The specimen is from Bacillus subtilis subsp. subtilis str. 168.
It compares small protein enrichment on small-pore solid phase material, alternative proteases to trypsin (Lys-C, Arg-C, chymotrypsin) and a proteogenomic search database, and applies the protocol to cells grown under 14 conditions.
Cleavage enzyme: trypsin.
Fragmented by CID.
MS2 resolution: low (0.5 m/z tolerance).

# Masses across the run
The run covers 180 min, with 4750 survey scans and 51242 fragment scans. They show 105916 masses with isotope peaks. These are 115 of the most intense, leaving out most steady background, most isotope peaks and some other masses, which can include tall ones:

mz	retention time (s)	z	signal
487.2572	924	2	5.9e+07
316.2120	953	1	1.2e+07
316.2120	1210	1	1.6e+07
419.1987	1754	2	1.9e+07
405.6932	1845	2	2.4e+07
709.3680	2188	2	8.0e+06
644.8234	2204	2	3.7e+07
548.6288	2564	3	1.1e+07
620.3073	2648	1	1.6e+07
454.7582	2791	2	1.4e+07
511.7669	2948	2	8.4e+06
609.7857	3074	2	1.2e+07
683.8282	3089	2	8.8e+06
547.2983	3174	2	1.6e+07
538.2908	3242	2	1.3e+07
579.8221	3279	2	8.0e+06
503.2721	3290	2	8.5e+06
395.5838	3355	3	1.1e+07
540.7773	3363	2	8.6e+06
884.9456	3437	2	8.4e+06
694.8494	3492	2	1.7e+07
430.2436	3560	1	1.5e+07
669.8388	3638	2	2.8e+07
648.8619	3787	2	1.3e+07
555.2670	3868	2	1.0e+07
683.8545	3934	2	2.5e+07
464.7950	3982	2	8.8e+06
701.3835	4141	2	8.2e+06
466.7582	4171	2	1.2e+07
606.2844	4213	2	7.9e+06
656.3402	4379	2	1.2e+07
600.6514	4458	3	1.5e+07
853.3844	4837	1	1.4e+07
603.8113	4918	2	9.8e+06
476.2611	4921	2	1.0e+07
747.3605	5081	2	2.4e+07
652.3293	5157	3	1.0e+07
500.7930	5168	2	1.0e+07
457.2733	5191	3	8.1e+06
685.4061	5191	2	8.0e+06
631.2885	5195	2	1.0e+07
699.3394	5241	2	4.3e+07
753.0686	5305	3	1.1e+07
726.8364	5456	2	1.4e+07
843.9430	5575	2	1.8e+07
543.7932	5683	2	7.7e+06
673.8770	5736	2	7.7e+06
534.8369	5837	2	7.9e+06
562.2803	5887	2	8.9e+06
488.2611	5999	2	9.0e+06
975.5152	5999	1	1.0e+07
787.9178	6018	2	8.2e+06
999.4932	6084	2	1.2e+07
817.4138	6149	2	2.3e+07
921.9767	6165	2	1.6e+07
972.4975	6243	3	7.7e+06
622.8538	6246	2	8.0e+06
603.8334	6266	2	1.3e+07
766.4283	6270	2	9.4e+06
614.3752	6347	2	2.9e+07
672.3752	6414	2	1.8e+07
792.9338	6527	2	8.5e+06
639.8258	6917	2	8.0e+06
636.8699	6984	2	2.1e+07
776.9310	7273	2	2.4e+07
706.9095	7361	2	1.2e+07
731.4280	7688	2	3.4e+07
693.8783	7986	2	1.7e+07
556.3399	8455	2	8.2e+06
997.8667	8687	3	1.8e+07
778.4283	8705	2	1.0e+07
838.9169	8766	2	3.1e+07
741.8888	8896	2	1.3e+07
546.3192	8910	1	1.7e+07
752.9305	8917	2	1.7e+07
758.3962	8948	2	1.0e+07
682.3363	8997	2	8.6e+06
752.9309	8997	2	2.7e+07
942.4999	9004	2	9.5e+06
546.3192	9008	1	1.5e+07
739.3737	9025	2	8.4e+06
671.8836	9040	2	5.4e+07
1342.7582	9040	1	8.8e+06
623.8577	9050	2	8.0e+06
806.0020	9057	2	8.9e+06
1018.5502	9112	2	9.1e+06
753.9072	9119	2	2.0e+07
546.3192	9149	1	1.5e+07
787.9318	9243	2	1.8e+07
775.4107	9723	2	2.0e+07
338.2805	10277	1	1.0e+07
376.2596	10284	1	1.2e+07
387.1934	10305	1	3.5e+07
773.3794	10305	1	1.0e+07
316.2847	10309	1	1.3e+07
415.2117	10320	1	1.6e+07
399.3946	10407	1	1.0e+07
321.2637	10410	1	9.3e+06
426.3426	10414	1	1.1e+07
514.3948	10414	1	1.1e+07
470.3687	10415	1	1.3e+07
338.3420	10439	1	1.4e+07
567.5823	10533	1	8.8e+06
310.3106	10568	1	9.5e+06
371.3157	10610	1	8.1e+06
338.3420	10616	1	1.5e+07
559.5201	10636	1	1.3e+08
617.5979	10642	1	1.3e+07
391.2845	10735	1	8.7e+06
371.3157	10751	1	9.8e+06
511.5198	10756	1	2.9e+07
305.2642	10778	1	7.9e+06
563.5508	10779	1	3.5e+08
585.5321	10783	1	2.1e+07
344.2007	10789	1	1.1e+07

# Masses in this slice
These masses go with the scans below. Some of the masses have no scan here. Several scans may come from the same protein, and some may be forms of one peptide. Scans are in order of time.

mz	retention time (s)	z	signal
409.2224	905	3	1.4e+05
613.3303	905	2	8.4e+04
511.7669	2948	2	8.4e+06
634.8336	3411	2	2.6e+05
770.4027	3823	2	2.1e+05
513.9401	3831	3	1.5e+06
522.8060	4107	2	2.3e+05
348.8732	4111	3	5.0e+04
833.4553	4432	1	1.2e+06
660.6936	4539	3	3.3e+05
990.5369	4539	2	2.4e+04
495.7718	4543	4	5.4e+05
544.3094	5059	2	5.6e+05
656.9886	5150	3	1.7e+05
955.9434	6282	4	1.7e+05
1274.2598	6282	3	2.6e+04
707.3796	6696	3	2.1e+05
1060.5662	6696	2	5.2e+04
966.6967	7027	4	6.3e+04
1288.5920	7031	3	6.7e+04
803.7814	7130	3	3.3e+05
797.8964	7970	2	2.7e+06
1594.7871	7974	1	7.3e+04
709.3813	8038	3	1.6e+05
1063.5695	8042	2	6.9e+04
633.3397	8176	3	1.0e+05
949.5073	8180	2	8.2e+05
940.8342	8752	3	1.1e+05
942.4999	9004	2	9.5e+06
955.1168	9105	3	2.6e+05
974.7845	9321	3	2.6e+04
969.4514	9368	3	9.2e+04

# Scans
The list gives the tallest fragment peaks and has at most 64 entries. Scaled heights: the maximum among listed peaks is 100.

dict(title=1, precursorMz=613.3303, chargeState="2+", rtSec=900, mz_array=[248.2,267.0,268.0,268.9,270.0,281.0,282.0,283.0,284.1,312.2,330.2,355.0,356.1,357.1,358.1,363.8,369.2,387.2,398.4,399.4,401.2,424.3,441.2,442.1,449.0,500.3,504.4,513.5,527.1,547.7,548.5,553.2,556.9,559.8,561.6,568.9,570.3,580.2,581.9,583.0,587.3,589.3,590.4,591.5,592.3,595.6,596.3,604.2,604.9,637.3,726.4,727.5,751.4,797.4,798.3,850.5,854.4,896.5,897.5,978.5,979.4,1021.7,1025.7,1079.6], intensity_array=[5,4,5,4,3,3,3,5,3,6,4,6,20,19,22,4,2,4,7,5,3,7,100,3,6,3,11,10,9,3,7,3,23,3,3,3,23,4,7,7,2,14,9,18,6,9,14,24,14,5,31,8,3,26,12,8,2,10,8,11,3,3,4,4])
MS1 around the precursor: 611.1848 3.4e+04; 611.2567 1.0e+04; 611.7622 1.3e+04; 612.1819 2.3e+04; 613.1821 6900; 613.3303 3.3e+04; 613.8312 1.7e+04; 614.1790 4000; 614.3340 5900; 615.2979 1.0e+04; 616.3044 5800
Matched peaks: y2 = 248.2, b3-H2O = 312.2, b3 = 330.2, y6++ = 363.8, a4 = 401.2, b5 = 500.3, y9-H2O++ = 504.4, y9++ = 513.5, y10++ = 556.9, y5 = 589.3, prec-H2O++ = 604.2, b6 = 637.3, y6 = 726.4, y6 isotope = 727.5, b7 = 751.4, y7 = 797.4, y7 isotope = 798.3, b8 = 850.5, y8 = 896.5, b9 = 978.5, b9 isotope = 979.4, y9 = 1025.7, b10 = 1079.6
Top candidate: ISEVAHNVQTK [almost certain, 99%]
Source protein: Uncharacterized protein YloU (yloU, O34318)

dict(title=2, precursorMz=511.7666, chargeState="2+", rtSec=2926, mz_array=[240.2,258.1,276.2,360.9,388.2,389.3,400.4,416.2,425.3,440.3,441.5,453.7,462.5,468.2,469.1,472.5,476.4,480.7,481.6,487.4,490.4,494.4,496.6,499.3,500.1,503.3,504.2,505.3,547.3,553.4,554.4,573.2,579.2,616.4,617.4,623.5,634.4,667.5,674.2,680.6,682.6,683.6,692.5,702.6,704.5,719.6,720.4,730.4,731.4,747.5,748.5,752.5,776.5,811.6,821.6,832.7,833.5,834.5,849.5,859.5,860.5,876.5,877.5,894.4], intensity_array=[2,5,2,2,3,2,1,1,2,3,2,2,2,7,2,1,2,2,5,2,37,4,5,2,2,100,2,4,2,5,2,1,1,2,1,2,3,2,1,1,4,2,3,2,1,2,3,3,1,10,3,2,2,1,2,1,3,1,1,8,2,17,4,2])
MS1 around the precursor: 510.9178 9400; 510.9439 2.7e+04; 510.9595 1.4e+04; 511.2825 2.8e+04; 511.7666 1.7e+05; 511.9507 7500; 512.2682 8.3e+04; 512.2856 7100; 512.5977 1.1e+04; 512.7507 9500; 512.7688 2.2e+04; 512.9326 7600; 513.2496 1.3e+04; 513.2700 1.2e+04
Matched peaks: y2-H2O = 258.1, y2 = 276.2, y4 = 476.4, b4 = 547.3, y5 = 623.5, b5 = 634.4, b6-NH3 = 730.4, b6-NH3 isotope = 731.4, b6 = 747.5, b6 isotope = 748.5, b7-NH3 = 859.5, b7-NH3 isotope = 860.5, b7 = 876.5, b7 isotope = 877.5
Top candidate: [+43.0058]-AREFSLEK [more likely than not, 80%]
Source protein: Elongation factor G (fusA, P80868), if the peptide is right

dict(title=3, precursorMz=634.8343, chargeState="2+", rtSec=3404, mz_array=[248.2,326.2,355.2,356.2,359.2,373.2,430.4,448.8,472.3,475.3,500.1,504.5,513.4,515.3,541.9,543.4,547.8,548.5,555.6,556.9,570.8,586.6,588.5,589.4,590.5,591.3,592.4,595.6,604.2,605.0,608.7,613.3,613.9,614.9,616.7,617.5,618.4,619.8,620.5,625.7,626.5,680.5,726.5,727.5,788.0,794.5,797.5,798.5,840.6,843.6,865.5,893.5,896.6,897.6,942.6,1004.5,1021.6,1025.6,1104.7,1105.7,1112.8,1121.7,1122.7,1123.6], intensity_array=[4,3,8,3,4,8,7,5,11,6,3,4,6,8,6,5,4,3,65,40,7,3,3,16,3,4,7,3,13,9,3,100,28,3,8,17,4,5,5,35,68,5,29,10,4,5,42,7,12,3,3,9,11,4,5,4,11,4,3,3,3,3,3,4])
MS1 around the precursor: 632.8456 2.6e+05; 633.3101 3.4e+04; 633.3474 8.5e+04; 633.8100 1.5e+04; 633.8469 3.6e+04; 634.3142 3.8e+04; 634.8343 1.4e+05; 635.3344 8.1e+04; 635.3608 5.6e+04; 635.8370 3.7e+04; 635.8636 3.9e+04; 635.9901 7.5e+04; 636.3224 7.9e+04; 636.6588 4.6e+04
Against scan 1, this peptide measures about 43.01 Da heavier. Recurring here: scan 1's y2, y5, y6, y7, y8, y9, y9++ and y10++. Moved by the same mass: that scan's b3 to 373.2, b5 to 543.4, b6 to 680.5, b7 to 794.5, b8 to 893.5.
Matched peaks: y2 = 248.2, b3-H2O = 355.2, y3-NH3 = 359.2, b3 = 373.2, y8++ = 448.8, b4 = 472.3, y4 = 475.3, y9++ = 513.4, a5 = 515.3, b5 = 543.4, y10++ = 556.9, y5 = 589.4, y5 isotope = 590.5, prec-H2O++ = 625.7, b6 = 680.5, y6 = 726.5, y6 isotope = 727.5, b7 = 794.5, y7 = 797.5, y7 isotope = 798.5, a8 = 865.5, b8 = 893.5, y8 = 896.6, y8 isotope = 897.6, b9-NH3 = 1004.5, b9 = 1021.6, y9 = 1025.6, b10-H2O = 1104.7, y10 = 1112.8, b10 = 1122.7
Top candidate: [+43.0058]-ISEVAHNVQTK [highly likely, 85%]
Source protein: Uncharacterized protein YloU (yloU, O34318)

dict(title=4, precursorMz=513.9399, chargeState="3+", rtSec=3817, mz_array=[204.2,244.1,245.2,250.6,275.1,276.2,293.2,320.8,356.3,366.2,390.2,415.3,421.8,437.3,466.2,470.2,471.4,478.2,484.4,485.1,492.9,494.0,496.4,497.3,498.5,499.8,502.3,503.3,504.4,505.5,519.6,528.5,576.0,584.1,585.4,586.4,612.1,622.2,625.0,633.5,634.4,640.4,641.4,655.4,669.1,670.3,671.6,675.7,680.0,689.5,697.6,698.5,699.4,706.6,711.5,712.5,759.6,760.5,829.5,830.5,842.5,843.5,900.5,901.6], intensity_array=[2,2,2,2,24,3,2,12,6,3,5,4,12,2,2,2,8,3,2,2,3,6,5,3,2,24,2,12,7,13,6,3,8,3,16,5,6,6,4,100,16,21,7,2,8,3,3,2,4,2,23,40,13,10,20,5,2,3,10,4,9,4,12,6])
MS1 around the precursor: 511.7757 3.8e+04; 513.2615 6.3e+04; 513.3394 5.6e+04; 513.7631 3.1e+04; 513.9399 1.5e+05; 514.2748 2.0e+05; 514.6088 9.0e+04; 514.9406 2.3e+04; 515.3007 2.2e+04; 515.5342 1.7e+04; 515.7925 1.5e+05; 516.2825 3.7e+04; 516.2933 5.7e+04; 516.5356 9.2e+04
Matched peaks: y2 = 204.2, y3 = 275.1, y6++ = 320.8, y7++ = 356.3, y4 = 390.2, y8++ = 421.8, y5 = 503.3, b4 = 528.5, b10++ = 576.0, b5 = 585.4, b5 isotope = 586.4, b11++ = 633.5, y6 = 640.4, y6 isotope = 641.4, b13++ = 697.6, b6 or y13++ = 698.5, y7 = 711.5, y7 isotope = 712.5, b7 = 829.5, b7 isotope = 830.5, y8 = 842.5, y8 isotope = 843.5, b8 = 900.5, b8 isotope = 901.6
Top candidate: [+43.0058]-TRNIGIMAHIDAGK [more likely than not, 80%]
Source protein: Elongation factor G (fusA, P80868), if the peptide is right

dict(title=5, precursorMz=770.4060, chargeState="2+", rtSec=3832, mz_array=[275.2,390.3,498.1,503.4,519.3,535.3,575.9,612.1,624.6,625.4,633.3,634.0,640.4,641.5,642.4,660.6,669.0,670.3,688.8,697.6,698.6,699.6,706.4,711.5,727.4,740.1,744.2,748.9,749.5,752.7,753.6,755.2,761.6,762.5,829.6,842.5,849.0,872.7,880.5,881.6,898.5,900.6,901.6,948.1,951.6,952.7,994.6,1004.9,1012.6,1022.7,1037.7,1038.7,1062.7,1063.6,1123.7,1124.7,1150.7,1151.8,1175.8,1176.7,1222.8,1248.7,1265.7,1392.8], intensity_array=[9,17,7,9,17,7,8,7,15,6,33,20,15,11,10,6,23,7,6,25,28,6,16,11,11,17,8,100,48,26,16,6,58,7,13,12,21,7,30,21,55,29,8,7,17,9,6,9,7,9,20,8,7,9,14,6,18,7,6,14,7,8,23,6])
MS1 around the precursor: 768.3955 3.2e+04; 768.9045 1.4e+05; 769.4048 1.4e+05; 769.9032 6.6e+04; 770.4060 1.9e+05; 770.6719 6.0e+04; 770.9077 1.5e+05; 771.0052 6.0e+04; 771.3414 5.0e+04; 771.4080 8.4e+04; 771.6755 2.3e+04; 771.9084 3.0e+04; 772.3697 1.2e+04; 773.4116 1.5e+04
Matched peaks: y3 = 275.2, y4 = 390.3, y10-H2O++ = 498.1, y5 = 503.4, b9++ = 519.3, b10++ = 575.9, b11++ = 633.3, y6 = 640.4, b12++ = 669.0, a6 = 670.3, b13++ = 697.6, b6 = 698.6, b6 isotope = 699.6, y7 = 711.5, prec-H2O++ = 761.6, b7 = 829.6, y8 = 842.5, a8 = 872.7, b8 = 900.6, b8 isotope = 901.6, y10-H2O = 994.6, y10 = 1012.6, b9 = 1037.7, b9 isotope = 1038.7, b10 = 1150.7, b10 isotope = 1151.8, y12-NH3 = 1222.8, b11-NH3 = 1248.7, b11 = 1265.7
Top candidate: [+43.0058]-TRNIGIMAHIDAGK [more likely than not, 70%]
Source protein: Elongation factor G (fusA, P80868), if the peptide is right

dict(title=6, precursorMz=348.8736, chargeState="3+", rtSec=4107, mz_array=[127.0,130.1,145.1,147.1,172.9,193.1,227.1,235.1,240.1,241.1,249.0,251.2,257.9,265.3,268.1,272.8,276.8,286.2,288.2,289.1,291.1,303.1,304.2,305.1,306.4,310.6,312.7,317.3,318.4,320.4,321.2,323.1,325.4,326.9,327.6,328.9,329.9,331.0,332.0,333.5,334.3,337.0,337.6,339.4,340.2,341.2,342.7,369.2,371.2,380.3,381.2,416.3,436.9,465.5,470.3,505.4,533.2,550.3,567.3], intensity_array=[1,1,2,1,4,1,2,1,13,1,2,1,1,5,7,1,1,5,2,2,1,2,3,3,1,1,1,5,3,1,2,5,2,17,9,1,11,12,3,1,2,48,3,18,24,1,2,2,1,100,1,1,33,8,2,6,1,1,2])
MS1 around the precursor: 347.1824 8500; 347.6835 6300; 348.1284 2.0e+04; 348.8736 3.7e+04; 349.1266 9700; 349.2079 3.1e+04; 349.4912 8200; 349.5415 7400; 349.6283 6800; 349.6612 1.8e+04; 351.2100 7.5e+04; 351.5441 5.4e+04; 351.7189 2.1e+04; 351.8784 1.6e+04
Matched peaks: b2 = 172.9, y4++ = 265.3, b3-H2O = 268.1, y5++ = 329.9, y6++ = 380.3, y7++ = 436.9, y8++ = 465.5
Top candidate: DGLTEILRK [almost certain, 99%]
Source protein: Uncharacterized protein YloU (yloU, O34318)

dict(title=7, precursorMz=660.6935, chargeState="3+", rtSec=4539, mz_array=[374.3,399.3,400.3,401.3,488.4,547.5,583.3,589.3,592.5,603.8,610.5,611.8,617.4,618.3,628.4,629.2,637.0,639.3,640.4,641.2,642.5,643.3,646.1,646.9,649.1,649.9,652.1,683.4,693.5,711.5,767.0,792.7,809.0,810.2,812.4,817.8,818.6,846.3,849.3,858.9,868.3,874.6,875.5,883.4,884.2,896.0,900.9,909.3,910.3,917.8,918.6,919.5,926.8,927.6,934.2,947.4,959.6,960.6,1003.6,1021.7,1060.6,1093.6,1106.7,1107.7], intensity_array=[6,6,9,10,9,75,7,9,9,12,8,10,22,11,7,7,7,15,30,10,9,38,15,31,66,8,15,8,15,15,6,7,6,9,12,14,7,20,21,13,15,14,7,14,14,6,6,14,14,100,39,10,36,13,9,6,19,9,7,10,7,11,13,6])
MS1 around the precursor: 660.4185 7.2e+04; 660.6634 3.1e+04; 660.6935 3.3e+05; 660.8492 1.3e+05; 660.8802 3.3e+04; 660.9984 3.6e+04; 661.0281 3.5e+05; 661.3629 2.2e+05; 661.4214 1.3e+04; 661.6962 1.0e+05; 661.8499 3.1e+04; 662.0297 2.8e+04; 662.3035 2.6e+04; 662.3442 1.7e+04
Matched peaks: y5 = 610.5, y6-H2O or y11-H2O++ = 693.5, y6 = 711.5, y12++ = 767.0, b13++ = 792.7, y13++ = 817.8, b14++ = 849.3, y14++ = 868.3, y7 = 874.6, y7 isotope = 875.5, b15++ = 917.8, b8 = 959.6, b8 isotope = 960.6, y8-H2O = 1003.6, y8 = 1021.7, b9 = 1106.7, b9 isotope = 1107.7
Top candidate: [+43.0058]-TTTTERILFYTGRIHK [highly likely, 85%]
Source protein: Elongation factor G (fusA, P80868)

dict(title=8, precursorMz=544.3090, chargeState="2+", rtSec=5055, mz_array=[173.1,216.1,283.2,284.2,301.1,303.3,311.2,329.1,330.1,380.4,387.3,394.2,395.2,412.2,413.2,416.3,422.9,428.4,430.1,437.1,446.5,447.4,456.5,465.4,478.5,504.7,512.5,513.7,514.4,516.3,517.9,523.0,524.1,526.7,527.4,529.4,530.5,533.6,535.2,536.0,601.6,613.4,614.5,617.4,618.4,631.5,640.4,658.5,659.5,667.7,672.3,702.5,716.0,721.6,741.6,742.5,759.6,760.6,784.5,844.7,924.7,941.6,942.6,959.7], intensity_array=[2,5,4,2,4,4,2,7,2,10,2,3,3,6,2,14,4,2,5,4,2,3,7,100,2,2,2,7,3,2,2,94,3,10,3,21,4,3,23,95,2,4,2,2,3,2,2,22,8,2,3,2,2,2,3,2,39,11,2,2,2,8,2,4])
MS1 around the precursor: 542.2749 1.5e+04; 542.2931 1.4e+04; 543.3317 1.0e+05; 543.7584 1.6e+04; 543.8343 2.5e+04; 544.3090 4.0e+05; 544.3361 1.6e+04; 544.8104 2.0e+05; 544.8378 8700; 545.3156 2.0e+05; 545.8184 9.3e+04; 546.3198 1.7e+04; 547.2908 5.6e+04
Compared with scan 6, the neutral mass is about 43.00 Da heavier. The peaks in common include scan 6's y6++ and y8++. Shifted by that mass: that scan's b2 to 216.1.
Matched peaks: b2 = 216.1, a3 = 301.1, y2 = 303.3, b3-H2O = 311.2, b3 = 329.1, y6++ = 380.4, b4-H2O = 412.2, b4-H2O isotope = 413.2, y3 = 416.3, b4 = 430.1, y8++ = 465.4, y4 = 529.4, y4 isotope = 530.5, prec-H2O++ = 535.2, y5 = 658.5, y5 isotope = 659.5, b6 = 672.3, y6-H2O = 741.6, y6 = 759.6, y6 isotope = 760.6, b8 = 941.6, b8 isotope = 942.6
Top candidate: [+43.0058]-DGLTEILRK [highly likely, 85%]
Source protein: Uncharacterized protein YloU (yloU, O34318)

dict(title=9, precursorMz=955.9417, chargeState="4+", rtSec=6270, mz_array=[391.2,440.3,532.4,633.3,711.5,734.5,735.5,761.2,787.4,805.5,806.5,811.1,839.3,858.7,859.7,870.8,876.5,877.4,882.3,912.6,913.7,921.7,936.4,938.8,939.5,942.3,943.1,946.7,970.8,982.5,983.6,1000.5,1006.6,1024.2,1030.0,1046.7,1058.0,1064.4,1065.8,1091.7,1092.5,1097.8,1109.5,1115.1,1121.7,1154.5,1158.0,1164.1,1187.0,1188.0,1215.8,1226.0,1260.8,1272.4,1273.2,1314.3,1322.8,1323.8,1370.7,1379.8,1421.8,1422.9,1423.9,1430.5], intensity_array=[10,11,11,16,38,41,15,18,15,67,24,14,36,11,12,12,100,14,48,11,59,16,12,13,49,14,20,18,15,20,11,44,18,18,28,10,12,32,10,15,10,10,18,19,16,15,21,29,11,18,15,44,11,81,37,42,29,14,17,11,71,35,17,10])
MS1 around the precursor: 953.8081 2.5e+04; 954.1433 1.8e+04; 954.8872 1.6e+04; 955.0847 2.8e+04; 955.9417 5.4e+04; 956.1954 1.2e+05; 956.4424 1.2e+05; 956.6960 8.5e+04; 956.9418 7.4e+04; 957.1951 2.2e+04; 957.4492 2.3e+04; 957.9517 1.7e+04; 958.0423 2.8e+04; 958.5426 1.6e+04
Matched peaks: y4 = 532.4, y5 = 633.3, y6 = 734.5, y6 isotope = 735.5, b14++ or y7-H2O = 787.4, y7 = 805.5, y7 isotope = 806.5, y8 = 876.5, y8 isotope = 877.4, b9 or b23+++ = 882.3, a10 or b26+++ = 982.5, b28+++ = 1030.0, y10 = 1064.4, b20++ = 1187.0, b21++ = 1215.8, b33+++ = 1226.0, b22++ = 1272.4, b23++ = 1322.8
Top candidate: IGETHEGASQMDWMEQEQERGITITSAATTAQWK [highly likely, 90%]
Source protein: Elongation factor G (fusA, P80868)

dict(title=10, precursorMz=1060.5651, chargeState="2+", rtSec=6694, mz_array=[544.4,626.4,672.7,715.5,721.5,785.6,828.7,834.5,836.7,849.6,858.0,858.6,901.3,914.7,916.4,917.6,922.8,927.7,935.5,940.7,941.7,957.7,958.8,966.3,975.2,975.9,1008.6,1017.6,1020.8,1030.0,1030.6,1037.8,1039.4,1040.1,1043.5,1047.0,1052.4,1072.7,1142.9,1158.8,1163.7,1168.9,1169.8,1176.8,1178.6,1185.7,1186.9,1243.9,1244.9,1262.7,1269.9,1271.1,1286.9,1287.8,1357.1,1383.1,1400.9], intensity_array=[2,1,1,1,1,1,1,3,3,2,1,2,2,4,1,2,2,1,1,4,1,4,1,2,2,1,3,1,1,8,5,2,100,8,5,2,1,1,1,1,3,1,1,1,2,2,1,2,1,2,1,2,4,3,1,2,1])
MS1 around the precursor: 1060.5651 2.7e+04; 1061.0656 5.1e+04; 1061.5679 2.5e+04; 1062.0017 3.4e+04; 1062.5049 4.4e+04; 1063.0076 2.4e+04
Matched peaks: y5 = 544.4, b7 = 834.5, b8-H2O = 917.6, y8-NH3 = 940.7, y8-NH3 isotope = 941.7, y8 = 957.7, y8 isotope = 958.8, b9-H2O = 1030.6, b10 = 1163.7, y11 = 1286.9, y11 isotope = 1287.8
Top candidate: YLEGEEITIDELK[+43.0058]AGIRK [highly likely, 85%]
Source protein: Elongation factor G (fusA, P80868)

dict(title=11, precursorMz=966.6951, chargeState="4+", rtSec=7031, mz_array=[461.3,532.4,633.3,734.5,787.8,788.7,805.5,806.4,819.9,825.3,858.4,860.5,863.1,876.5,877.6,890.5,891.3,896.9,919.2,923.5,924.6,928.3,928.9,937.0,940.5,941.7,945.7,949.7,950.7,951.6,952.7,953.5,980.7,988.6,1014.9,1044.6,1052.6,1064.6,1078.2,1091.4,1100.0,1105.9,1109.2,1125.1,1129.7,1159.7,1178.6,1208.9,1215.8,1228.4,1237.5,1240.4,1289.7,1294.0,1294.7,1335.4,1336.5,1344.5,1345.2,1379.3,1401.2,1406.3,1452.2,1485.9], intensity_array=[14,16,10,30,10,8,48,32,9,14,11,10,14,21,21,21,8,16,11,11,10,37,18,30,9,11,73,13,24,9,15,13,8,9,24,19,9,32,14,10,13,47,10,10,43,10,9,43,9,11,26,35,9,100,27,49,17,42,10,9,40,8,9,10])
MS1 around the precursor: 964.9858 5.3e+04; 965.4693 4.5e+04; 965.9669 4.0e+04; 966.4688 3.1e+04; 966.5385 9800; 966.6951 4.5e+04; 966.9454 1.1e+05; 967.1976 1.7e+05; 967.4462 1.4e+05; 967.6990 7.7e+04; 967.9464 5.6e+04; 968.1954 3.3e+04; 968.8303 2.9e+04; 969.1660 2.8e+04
Matched peaks: no ion series assigned
Top candidate: unidentified

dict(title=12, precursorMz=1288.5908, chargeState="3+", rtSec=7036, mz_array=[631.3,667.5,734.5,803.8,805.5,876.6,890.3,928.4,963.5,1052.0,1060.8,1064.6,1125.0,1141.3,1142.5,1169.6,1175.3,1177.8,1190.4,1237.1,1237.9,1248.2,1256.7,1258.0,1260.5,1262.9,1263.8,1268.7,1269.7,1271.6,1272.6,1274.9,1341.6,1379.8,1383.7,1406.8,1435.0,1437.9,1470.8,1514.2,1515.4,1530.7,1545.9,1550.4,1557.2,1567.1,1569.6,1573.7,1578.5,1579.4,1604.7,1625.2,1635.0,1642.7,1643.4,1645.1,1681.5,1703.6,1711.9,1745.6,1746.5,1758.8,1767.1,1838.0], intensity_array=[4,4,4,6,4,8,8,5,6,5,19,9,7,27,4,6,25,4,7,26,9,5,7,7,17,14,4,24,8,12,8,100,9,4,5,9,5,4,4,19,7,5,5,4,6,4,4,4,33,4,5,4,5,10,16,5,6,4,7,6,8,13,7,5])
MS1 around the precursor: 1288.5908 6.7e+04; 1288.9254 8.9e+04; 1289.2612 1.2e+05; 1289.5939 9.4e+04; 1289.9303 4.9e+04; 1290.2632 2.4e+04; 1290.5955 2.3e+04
Matched peaks: no ion series assigned
Top candidate: no peptide assigned

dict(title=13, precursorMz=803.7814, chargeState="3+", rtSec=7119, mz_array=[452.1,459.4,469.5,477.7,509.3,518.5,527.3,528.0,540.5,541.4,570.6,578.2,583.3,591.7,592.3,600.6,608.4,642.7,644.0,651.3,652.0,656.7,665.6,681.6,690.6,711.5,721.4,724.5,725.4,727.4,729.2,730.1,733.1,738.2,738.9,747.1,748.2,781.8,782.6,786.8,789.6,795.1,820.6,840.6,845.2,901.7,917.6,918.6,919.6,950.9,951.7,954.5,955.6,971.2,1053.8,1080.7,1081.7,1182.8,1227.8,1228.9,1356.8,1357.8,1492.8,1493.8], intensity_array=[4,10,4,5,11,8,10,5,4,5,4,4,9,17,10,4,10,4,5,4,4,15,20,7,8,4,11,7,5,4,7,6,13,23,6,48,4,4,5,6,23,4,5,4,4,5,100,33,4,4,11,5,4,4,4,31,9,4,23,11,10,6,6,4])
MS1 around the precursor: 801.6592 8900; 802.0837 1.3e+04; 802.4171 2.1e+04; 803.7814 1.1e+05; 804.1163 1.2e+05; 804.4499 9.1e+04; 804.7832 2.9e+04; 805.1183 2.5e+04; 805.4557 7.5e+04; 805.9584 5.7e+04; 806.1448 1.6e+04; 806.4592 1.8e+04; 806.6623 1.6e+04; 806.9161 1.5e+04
Matched peaks: y9++ = 459.4, y5 = 509.3, b10++ = 527.3, b11-H2O++ or b11-NH3++ = 583.3, b11++ = 591.7, y6 = 608.4, b12++ = 665.6, y7 = 721.4, b7 = 727.4, b13-H2O++ = 738.2, b13++ = 747.1, y8 = 820.6, b8 = 840.6, b15++ = 845.2, b16++ = 901.7, y9 = 917.6, y9 isotope = 918.6, b9 = 954.5, b9 isotope = 955.6, y10 = 1080.7, y10 isotope = 1081.7, b11 = 1182.8, y11 = 1227.8, y11 isotope = 1228.9, y12 = 1356.8, y12 isotope = 1357.8, b13 = 1492.8, b13 isotope = 1493.8
Top candidate: [+43.0058]-AGIRKGTLNVEFYPVLVGSAFK [more likely than not, 75%]; or AGIRK[+43.0058]GTLNVEFYPVLVGSAFK [less likely, 10%]
Source protein: Elongation factor G (fusA, P80868)

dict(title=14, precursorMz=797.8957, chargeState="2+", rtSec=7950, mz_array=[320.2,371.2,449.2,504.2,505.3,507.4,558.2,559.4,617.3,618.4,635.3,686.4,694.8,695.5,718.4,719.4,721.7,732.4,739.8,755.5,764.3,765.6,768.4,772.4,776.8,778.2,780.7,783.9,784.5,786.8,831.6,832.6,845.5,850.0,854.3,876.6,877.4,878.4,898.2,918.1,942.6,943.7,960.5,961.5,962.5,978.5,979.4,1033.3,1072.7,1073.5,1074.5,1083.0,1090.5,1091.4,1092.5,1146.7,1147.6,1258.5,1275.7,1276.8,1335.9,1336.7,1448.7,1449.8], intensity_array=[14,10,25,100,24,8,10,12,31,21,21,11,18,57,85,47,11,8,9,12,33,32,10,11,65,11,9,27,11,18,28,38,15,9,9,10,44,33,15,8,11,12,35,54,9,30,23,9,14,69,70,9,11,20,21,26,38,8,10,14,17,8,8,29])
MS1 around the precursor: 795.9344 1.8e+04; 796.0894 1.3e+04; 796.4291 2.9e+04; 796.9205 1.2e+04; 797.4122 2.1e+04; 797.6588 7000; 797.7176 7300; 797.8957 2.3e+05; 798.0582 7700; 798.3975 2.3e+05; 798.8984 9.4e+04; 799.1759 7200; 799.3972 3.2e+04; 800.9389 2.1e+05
Matched peaks: b2 = 320.2, y3-H2O = 371.2, b3 = 449.2, y4 = 504.2, y4 isotope = 505.3, y5 = 617.3, b5 = 635.3, y12++ = 694.8, y6 = 718.4, y6 isotope = 719.4, b6 = 764.3, y7 = 831.6, b7 = 877.4, y8-H2O = 942.6, y8 = 960.5, b8 = 978.5, b8 isotope = 979.4, b9-H2O = 1073.5, b9 = 1091.4, y10 = 1146.7, y11-NH3 = 1258.5, y11 = 1275.7, b12 = 1448.7
Top candidate: [+43.0058]-YLEGEEITIDELK [highly likely, 90%]
Source protein: Elongation factor G (fusA, P80868)

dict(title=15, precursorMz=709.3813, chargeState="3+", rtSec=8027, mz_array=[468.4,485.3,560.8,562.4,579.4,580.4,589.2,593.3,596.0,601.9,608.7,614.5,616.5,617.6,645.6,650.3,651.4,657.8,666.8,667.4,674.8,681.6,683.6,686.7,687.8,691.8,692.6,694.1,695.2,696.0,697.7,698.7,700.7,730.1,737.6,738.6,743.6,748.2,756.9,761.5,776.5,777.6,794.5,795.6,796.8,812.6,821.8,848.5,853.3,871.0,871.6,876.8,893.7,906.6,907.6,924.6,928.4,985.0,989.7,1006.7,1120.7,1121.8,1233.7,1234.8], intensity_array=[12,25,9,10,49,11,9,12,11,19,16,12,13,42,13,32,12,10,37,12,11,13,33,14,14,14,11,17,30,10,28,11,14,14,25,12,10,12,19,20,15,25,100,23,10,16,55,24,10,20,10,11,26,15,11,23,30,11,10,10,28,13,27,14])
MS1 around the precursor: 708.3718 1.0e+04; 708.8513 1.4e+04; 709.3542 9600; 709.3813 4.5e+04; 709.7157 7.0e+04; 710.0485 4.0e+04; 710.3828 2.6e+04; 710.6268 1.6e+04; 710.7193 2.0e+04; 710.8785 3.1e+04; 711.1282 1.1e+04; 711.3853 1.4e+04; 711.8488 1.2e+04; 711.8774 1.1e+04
Matched peaks: b5 = 485.3, b10++ = 560.8, y4-NH3 = 562.4, y4 = 579.4, y4 isotope = 580.4, y11++ = 601.9, b6 = 614.5, b11++ = 617.6, y5 = 650.3, y5 isotope = 651.4, b12++ = 666.8, y12++ = 683.6, b13++ = 695.2, y6 = 737.6, y6 isotope = 738.6, b7 = 761.5, y7 = 794.5, y7 isotope = 795.6, y14++ = 821.8, y15++ = 871.0, y8 = 893.7, b8-H2O = 906.6, b8-H2O isotope = 907.6, b8 = 924.6, y9 = 1006.7, b10 = 1120.7, b10 isotope = 1121.8, b11 = 1233.7, b11 isotope = 1234.8
Top candidate: GTLNVEFYPVLVGSAFK[+43.0058]NK [highly likely, 90%]
Source protein: Elongation factor G (fusA, P80868)

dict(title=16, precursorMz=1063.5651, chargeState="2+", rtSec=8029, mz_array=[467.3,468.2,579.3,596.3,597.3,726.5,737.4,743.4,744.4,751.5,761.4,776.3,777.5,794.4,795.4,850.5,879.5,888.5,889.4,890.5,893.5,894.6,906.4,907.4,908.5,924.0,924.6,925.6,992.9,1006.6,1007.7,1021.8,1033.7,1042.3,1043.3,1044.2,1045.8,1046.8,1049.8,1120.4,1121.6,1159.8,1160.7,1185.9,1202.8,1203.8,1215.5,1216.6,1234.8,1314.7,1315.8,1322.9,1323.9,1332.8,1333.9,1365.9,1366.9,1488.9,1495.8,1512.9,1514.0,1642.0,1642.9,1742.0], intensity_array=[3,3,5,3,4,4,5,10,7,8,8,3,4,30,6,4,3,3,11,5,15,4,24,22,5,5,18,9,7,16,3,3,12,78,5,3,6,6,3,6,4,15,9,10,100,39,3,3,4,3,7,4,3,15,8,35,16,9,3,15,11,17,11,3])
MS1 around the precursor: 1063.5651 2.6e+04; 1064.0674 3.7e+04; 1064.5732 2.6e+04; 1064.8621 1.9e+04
The same neutral mass as scan 15, at another charge and at about the same time. Shared peaks include scan 15's b7, b8, y4, y6, y7, y8 and y9.
Matched peaks: b5-H2O = 467.3, y4 = 579.3, b6-H2O = 596.3, b6-NH3 = 597.3, y6 = 737.4, b7-H2O = 743.4, b7 = 761.4, y7-NH3 = 777.5, y7 = 794.4, y7 isotope = 795.4, y8 = 893.5, y8 isotope = 894.6, b8-H2O = 906.4, b8 = 924.6, b8 isotope = 925.6, y9 = 1006.6, y9 isotope = 1007.7, y11 = 1202.8, y11 isotope = 1203.8, b12-H2O = 1314.7, b12-NH3 = 1315.8, b12 = 1332.8, b12 isotope = 1333.9, y12 = 1365.9, y12 isotope = 1366.9, y13-NH3 = 1495.8, y13 = 1512.9, y13 isotope = 1514.0, y14 = 1642.0, y14 isotope = 1642.9
Top candidate: GTLNVEFYPVLVGSAFK[+43.0058]NK [highly likely, 90%]
Source protein: Elongation factor G (fusA, P80868)

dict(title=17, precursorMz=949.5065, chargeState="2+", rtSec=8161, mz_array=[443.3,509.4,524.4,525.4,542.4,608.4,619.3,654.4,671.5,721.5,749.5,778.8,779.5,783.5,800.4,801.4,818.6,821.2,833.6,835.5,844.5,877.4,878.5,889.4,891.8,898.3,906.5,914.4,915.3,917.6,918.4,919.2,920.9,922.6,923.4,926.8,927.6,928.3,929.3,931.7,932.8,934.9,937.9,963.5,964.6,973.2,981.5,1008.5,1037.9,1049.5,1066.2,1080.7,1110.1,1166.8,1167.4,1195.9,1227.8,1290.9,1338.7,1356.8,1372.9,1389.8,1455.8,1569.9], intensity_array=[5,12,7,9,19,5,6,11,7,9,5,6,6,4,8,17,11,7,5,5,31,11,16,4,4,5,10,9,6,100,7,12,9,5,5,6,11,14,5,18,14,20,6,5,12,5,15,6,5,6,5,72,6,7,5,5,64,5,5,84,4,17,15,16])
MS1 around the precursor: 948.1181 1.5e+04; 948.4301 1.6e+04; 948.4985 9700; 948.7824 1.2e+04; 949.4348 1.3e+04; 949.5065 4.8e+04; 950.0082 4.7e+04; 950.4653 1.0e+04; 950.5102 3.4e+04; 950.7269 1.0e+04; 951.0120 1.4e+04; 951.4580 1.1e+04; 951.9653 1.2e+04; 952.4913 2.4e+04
Matched peaks: no ion series assigned
Top candidate: not identified

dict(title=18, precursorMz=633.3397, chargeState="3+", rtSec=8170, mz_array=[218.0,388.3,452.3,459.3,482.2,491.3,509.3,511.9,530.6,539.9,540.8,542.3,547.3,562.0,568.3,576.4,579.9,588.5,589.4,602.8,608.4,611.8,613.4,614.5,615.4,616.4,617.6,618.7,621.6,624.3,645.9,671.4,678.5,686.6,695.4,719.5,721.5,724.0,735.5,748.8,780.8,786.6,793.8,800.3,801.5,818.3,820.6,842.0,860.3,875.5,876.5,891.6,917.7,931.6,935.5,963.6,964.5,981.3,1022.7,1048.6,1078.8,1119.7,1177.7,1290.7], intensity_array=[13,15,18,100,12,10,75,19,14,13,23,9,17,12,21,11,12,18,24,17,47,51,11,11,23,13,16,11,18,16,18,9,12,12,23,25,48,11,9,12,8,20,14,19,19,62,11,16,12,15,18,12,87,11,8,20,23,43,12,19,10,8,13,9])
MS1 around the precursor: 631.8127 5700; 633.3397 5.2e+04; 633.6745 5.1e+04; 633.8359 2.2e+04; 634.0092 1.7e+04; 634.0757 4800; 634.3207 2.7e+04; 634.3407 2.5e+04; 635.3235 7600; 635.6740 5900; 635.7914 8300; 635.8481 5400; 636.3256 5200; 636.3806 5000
Matched peaks: y4 = 452.3, y9++ = 459.3, b8++ or y5-H2O = 491.3, y5 = 509.3, b9++ = 539.9, y10++ = 540.8, b5 = 542.3, b10++ = 589.4, y6 = 608.4, y11++ = 614.5, b11++ = 645.9, b6 = 671.4, b12++ = 695.4, y7 = 721.5, b13++ = 724.0, b7-H2O = 800.3, b7 = 818.3, y8 = 820.6, y15++ = 842.0, b16++ = 876.5, y9 = 917.7, b8 = 981.3, b10 = 1177.7, b11 = 1290.7
Top candidate: [+57.0215]-GTLNVEFYPVLVGSAFK [about even, 55%]
Source protein: Elongation factor G (fusA, P80868), if the peptide is right

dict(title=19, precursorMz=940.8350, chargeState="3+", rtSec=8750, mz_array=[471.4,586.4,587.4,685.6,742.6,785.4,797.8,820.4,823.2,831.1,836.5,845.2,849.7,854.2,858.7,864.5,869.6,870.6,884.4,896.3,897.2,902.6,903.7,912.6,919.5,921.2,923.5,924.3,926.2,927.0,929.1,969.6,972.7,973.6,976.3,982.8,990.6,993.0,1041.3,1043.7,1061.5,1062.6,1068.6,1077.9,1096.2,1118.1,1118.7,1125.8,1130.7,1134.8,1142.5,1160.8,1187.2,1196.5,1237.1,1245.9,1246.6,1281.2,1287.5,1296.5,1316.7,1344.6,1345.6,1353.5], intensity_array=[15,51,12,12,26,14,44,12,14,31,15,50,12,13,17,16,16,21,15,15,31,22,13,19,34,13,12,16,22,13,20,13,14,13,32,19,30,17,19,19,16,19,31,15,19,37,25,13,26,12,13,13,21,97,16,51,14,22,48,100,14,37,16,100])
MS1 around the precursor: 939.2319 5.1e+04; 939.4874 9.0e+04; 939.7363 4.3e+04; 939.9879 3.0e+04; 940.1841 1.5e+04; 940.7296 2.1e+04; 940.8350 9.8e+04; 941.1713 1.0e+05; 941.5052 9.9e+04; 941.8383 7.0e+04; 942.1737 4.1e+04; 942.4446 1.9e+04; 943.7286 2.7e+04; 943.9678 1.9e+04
Matched peaks: y5 = 586.4, y5 isotope = 587.4, y6 = 685.6, y7 = 742.6, b7 = 820.4, y15++ = 831.1, b16++ = 845.2, y8 = 870.6, y9 = 969.6, y18++ or b9-H2O = 972.7, b18++ = 976.3, b9 = 990.6, b10-H2O = 1043.7, b10 = 1061.5, b20++ = 1068.6, b21++ = 1118.1, b11 = 1160.8, b22++ = 1196.5, y11 or b23++ = 1245.9, b24-H2O++ = 1287.5, b24++ = 1296.5, b25++ = 1353.5
Top candidate: YTVNQTIGLAVDSVNIYVQGVRVTNP [almost certain, 99%]
Source protein: Uncharacterized protein YloU (yloU, O34318)

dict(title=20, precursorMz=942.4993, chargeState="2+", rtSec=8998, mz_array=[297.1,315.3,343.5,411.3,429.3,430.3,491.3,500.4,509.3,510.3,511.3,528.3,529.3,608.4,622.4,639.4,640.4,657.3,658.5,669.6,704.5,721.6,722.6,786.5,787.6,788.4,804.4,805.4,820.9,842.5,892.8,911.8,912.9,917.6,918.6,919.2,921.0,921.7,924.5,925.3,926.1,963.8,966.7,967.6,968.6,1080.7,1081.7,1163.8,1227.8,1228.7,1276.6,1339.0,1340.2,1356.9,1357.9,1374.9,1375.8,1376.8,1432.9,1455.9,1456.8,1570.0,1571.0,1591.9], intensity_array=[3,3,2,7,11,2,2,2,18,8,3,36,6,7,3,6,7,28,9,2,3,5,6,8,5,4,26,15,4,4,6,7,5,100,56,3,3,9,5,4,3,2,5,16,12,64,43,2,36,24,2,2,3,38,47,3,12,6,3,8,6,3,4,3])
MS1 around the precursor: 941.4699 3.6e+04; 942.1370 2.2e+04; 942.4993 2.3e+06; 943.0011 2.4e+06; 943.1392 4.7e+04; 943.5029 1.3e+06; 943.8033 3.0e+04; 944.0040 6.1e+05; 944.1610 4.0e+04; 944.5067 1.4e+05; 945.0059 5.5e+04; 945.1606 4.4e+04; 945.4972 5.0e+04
Matched peaks: b3 = 315.3, b4-H2O = 411.3, b4 = 429.3, b4 isotope = 430.3, y5-H2O = 491.3, a5 = 500.4, y5 = 509.3, b5 = 528.3, b5 isotope = 529.3, y6 = 608.4, b6-H2O = 639.4, b6-NH3 = 640.4, b6 = 657.3, b6 isotope = 658.5, y7-NH3 = 704.5, y7 = 721.6, b7-H2O = 786.5, b7 = 804.4, b7 isotope = 805.4, y9 = 917.6, y9 isotope = 918.6, b8 = 967.6, b8 isotope = 968.6, y10 = 1080.7, y10 isotope = 1081.7, b10 = 1163.8, y11 = 1227.8, y11 isotope = 1228.7, y12 = 1356.9, b12-H2O = 1357.9, b12 = 1375.8, b12 isotope = 1376.8, b13 = 1432.9, y13 = 1455.9, y13 isotope = 1456.8, y14 = 1570.0, y14 isotope = 1571.0
Top candidate: [+43.0058]-GTLNVEFYPVLVGSAFK [more likely than not, 75%]
Source protein: Elongation factor G (fusA, P80868), if the peptide is right

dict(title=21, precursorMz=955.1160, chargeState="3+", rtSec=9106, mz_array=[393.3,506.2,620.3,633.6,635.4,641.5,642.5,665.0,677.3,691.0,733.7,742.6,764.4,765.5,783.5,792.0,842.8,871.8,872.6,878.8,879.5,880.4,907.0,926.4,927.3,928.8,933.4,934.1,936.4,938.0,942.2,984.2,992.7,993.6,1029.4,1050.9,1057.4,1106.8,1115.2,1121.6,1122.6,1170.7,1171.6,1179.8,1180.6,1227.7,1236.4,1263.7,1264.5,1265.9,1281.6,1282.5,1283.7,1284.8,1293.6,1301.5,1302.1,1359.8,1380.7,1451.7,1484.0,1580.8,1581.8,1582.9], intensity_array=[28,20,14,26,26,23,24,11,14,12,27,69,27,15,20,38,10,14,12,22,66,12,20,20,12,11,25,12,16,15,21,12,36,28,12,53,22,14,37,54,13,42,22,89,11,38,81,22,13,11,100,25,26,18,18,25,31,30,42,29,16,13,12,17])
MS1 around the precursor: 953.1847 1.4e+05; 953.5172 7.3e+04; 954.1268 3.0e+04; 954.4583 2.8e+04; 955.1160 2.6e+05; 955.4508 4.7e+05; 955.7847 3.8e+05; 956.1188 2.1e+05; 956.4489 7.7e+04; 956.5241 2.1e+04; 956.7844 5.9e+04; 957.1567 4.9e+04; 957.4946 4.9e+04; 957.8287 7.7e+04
Matched peaks: y3 = 393.3, y4 = 506.2, y5 = 635.4, y10++ = 641.5, b11++ = 642.5, y11++ = 691.0, b13-H2O++ = 733.7, b13++ = 742.6, y6 = 764.4, y6 isotope = 765.5, b14++ = 792.0, y7 = 879.5, y7 isotope = 880.4, b16++ = 936.4, b17-H2O++ = 984.2, y8 = 992.7, y8 isotope = 993.6, b18++ = 1050.9, b19++ = 1115.2, y9 = 1121.6, y9 isotope = 1122.6, b10 = 1170.7, b10 isotope = 1171.6, b20++ = 1179.8, b21++ = 1236.4, y10-H2O = 1263.7, y10 = 1281.6, y10 isotope = 1282.5, b11 = 1283.7, b11 isotope = 1284.8, y11 = 1380.7, y12 = 1451.7, y13 = 1580.8, y13 isotope = 1581.8, b14 = 1582.9
Top candidate: EQAEELRNSLIEAVC[+57.0215]ELDEELMDK [almost certain, 99%]
Source protein: Elongation factor G (fusA, P80868)

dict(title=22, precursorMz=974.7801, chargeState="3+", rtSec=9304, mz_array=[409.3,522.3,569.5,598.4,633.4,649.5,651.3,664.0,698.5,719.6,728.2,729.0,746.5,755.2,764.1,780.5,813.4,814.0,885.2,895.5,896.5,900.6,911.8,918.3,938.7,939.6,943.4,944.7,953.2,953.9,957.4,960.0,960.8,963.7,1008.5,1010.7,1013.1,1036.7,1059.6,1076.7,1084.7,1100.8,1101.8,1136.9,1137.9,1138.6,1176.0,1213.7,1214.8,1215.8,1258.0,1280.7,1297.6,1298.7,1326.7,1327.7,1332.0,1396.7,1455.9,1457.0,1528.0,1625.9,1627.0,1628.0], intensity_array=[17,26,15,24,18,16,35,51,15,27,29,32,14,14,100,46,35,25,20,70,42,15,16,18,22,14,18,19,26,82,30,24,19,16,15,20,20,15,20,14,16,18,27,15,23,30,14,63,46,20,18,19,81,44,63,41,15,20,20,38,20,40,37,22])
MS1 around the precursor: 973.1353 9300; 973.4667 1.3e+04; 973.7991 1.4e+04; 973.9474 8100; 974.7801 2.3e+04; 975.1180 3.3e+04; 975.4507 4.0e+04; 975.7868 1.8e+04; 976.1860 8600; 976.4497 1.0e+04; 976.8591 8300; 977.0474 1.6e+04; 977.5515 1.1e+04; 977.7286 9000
Matched peaks: y3 = 409.3, y4 = 522.3, y9++ = 569.5, y5-H2O = 633.4, y10++ = 649.5, y5 = 651.3, b11++ = 664.0, b12-H2O++ = 719.6, b13++ = 764.1, y6 = 780.5, b14++ = 813.4, y7 = 895.5, y7 isotope = 896.5, y8 = 1008.5, b19++ = 1136.9, b10 = 1213.7, b10 isotope = 1214.8, b21++ = 1258.0, y10 = 1297.6, y10 isotope = 1298.7, b11 = 1326.7, b11 isotope = 1327.7, y11 = 1396.7, b12 = 1455.9, b14 = 1625.9, b14 isotope = 1627.0
Top candidate: [+43.0058]-EQAEELRNSLIEAVC[+57.0215]ELDEELM[+15.9949]DK [less likely, 30%]
Source protein: Elongation factor G (fusA, P80868), if the peptide is right

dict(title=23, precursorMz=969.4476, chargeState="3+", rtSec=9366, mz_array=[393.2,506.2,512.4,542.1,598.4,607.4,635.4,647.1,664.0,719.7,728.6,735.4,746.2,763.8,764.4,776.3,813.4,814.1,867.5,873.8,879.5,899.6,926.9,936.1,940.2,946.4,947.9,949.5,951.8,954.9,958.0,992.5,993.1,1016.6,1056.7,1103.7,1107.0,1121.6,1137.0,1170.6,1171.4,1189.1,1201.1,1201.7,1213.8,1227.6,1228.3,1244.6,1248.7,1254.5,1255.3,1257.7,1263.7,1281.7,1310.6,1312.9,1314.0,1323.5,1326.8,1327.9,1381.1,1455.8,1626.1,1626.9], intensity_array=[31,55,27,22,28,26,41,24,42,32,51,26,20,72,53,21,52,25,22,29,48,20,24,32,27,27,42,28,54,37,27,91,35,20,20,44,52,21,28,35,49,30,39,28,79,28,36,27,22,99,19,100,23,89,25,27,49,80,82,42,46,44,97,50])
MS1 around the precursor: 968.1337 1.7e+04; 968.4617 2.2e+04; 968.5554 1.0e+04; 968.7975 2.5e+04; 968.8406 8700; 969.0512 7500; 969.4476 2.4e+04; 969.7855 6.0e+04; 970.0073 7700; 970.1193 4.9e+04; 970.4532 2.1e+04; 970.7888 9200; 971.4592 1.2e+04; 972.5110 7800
Matched peaks: y3 = 393.2, y4 = 506.2, b10++ = 607.4, y5 = 635.4, b11++ = 664.0, b12++ = 728.6, b13++ = 763.8, y6 = 764.4, b14++ = 813.4, y7 = 879.5, b7 = 899.6, y16++ = 947.9, b16++ = 958.0, y8 = 992.5, y9 = 1121.6, b20++ = 1201.1, b10 = 1213.8, b21-H2O++ = 1248.7, b21++ = 1257.7, y10-H2O = 1263.7, y10 = 1281.7, b22++ = 1323.5, b11 = 1326.8, b11 isotope = 1327.9, b12 = 1455.8, b14 = 1626.1
Top candidate: [+43.0058]-EQAEELRNSLIEAVC[+57.0215]ELDEELMDK [less likely, 30%]
Source protein: Elongation factor G (fusA, P80868), if the peptide is right

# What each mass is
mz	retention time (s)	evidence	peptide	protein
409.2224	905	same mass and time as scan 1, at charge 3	ISEVAHNVQTK	yloU
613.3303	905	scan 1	ISEVAHNVQTK	yloU
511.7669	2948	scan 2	[+43.0058]-AREFSLEK (uncertain)	fusA, if the peptide is right
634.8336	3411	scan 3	[+43.0058]-ISEVAHNVQTK	yloU
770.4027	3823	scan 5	[+43.0058]-TRNIGIMAHIDAGK (uncertain)	fusA, if the peptide is right
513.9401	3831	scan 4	[+43.0058]-TRNIGIMAHIDAGK (uncertain)	fusA, if the peptide is right
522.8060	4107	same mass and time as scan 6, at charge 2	DGLTEILRK	yloU
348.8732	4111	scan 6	DGLTEILRK	yloU
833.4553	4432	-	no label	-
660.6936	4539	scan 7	[+43.0058]-TTTTERILFYTGRIHK	fusA
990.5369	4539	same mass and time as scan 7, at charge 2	[+43.0058]-TTTTERILFYTGRIHK	fusA
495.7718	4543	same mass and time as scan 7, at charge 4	[+43.0058]-TTTTERILFYTGRIHK	fusA
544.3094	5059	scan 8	[+43.0058]-DGLTEILRK	yloU
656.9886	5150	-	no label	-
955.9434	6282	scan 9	IGETHEGASQMDWMEQEQERGITITSAATTAQWK	fusA
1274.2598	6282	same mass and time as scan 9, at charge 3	IGETHEGASQMDWMEQEQERGITITSAATTAQWK	fusA
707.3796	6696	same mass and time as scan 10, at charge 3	YLEGEEITIDELK[+43.0058]AGIRK	fusA
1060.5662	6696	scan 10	YLEGEEITIDELK[+43.0058]AGIRK	fusA
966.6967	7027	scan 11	no label	-
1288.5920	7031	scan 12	no label	-
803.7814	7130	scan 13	[+43.0058]-AGIRKGTLNVEFYPVLVGSAFK (site uncertain)	fusA
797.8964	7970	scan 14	[+43.0058]-YLEGEEITIDELK	fusA
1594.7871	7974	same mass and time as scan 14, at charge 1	[+43.0058]-YLEGEEITIDELK	fusA
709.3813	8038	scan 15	GTLNVEFYPVLVGSAFK[+43.0058]NK	fusA
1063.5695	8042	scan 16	GTLNVEFYPVLVGSAFK[+43.0058]NK	fusA
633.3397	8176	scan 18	[+57.0215]-GTLNVEFYPVLVGSAFK (uncertain)	fusA, if the peptide is right
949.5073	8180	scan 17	no label	-
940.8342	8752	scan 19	YTVNQTIGLAVDSVNIYVQGVRVTNP	yloU
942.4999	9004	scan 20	[+43.0058]-GTLNVEFYPVLVGSAFK (uncertain)	fusA, if the peptide is right
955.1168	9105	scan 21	EQAEELRNSLIEAVC[+57.0215]ELDEELMDK	fusA
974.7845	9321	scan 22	[+43.0058]-EQAEELRNSLIEAVC[+57.0215]ELDEELM[+15.9949]DK (only a guess)	fusA, if the peptide is right
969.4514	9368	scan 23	[+43.0058]-EQAEELRNSLIEAVC[+57.0215]ELDEELMDK (only a guess)	fusA, if the peptide is right

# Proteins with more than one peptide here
- Scans 1, 3, 6, 8 and 19: 3 peptides of Uncharacterized protein YloU (yloU, O34318). These scans cover residues 44-52, 82-92 and 95-120 of its 120 residues.
- Scans 7, 9, 10, 13, 14, 15, 16 and 21: 7 peptides of Elongation factor G (fusA, P80868). These scans cover residues 24-73 and 205-265 of its 692 residues. Scans 2, 4, 5, 18, 20, 22 and 23 may belong here too.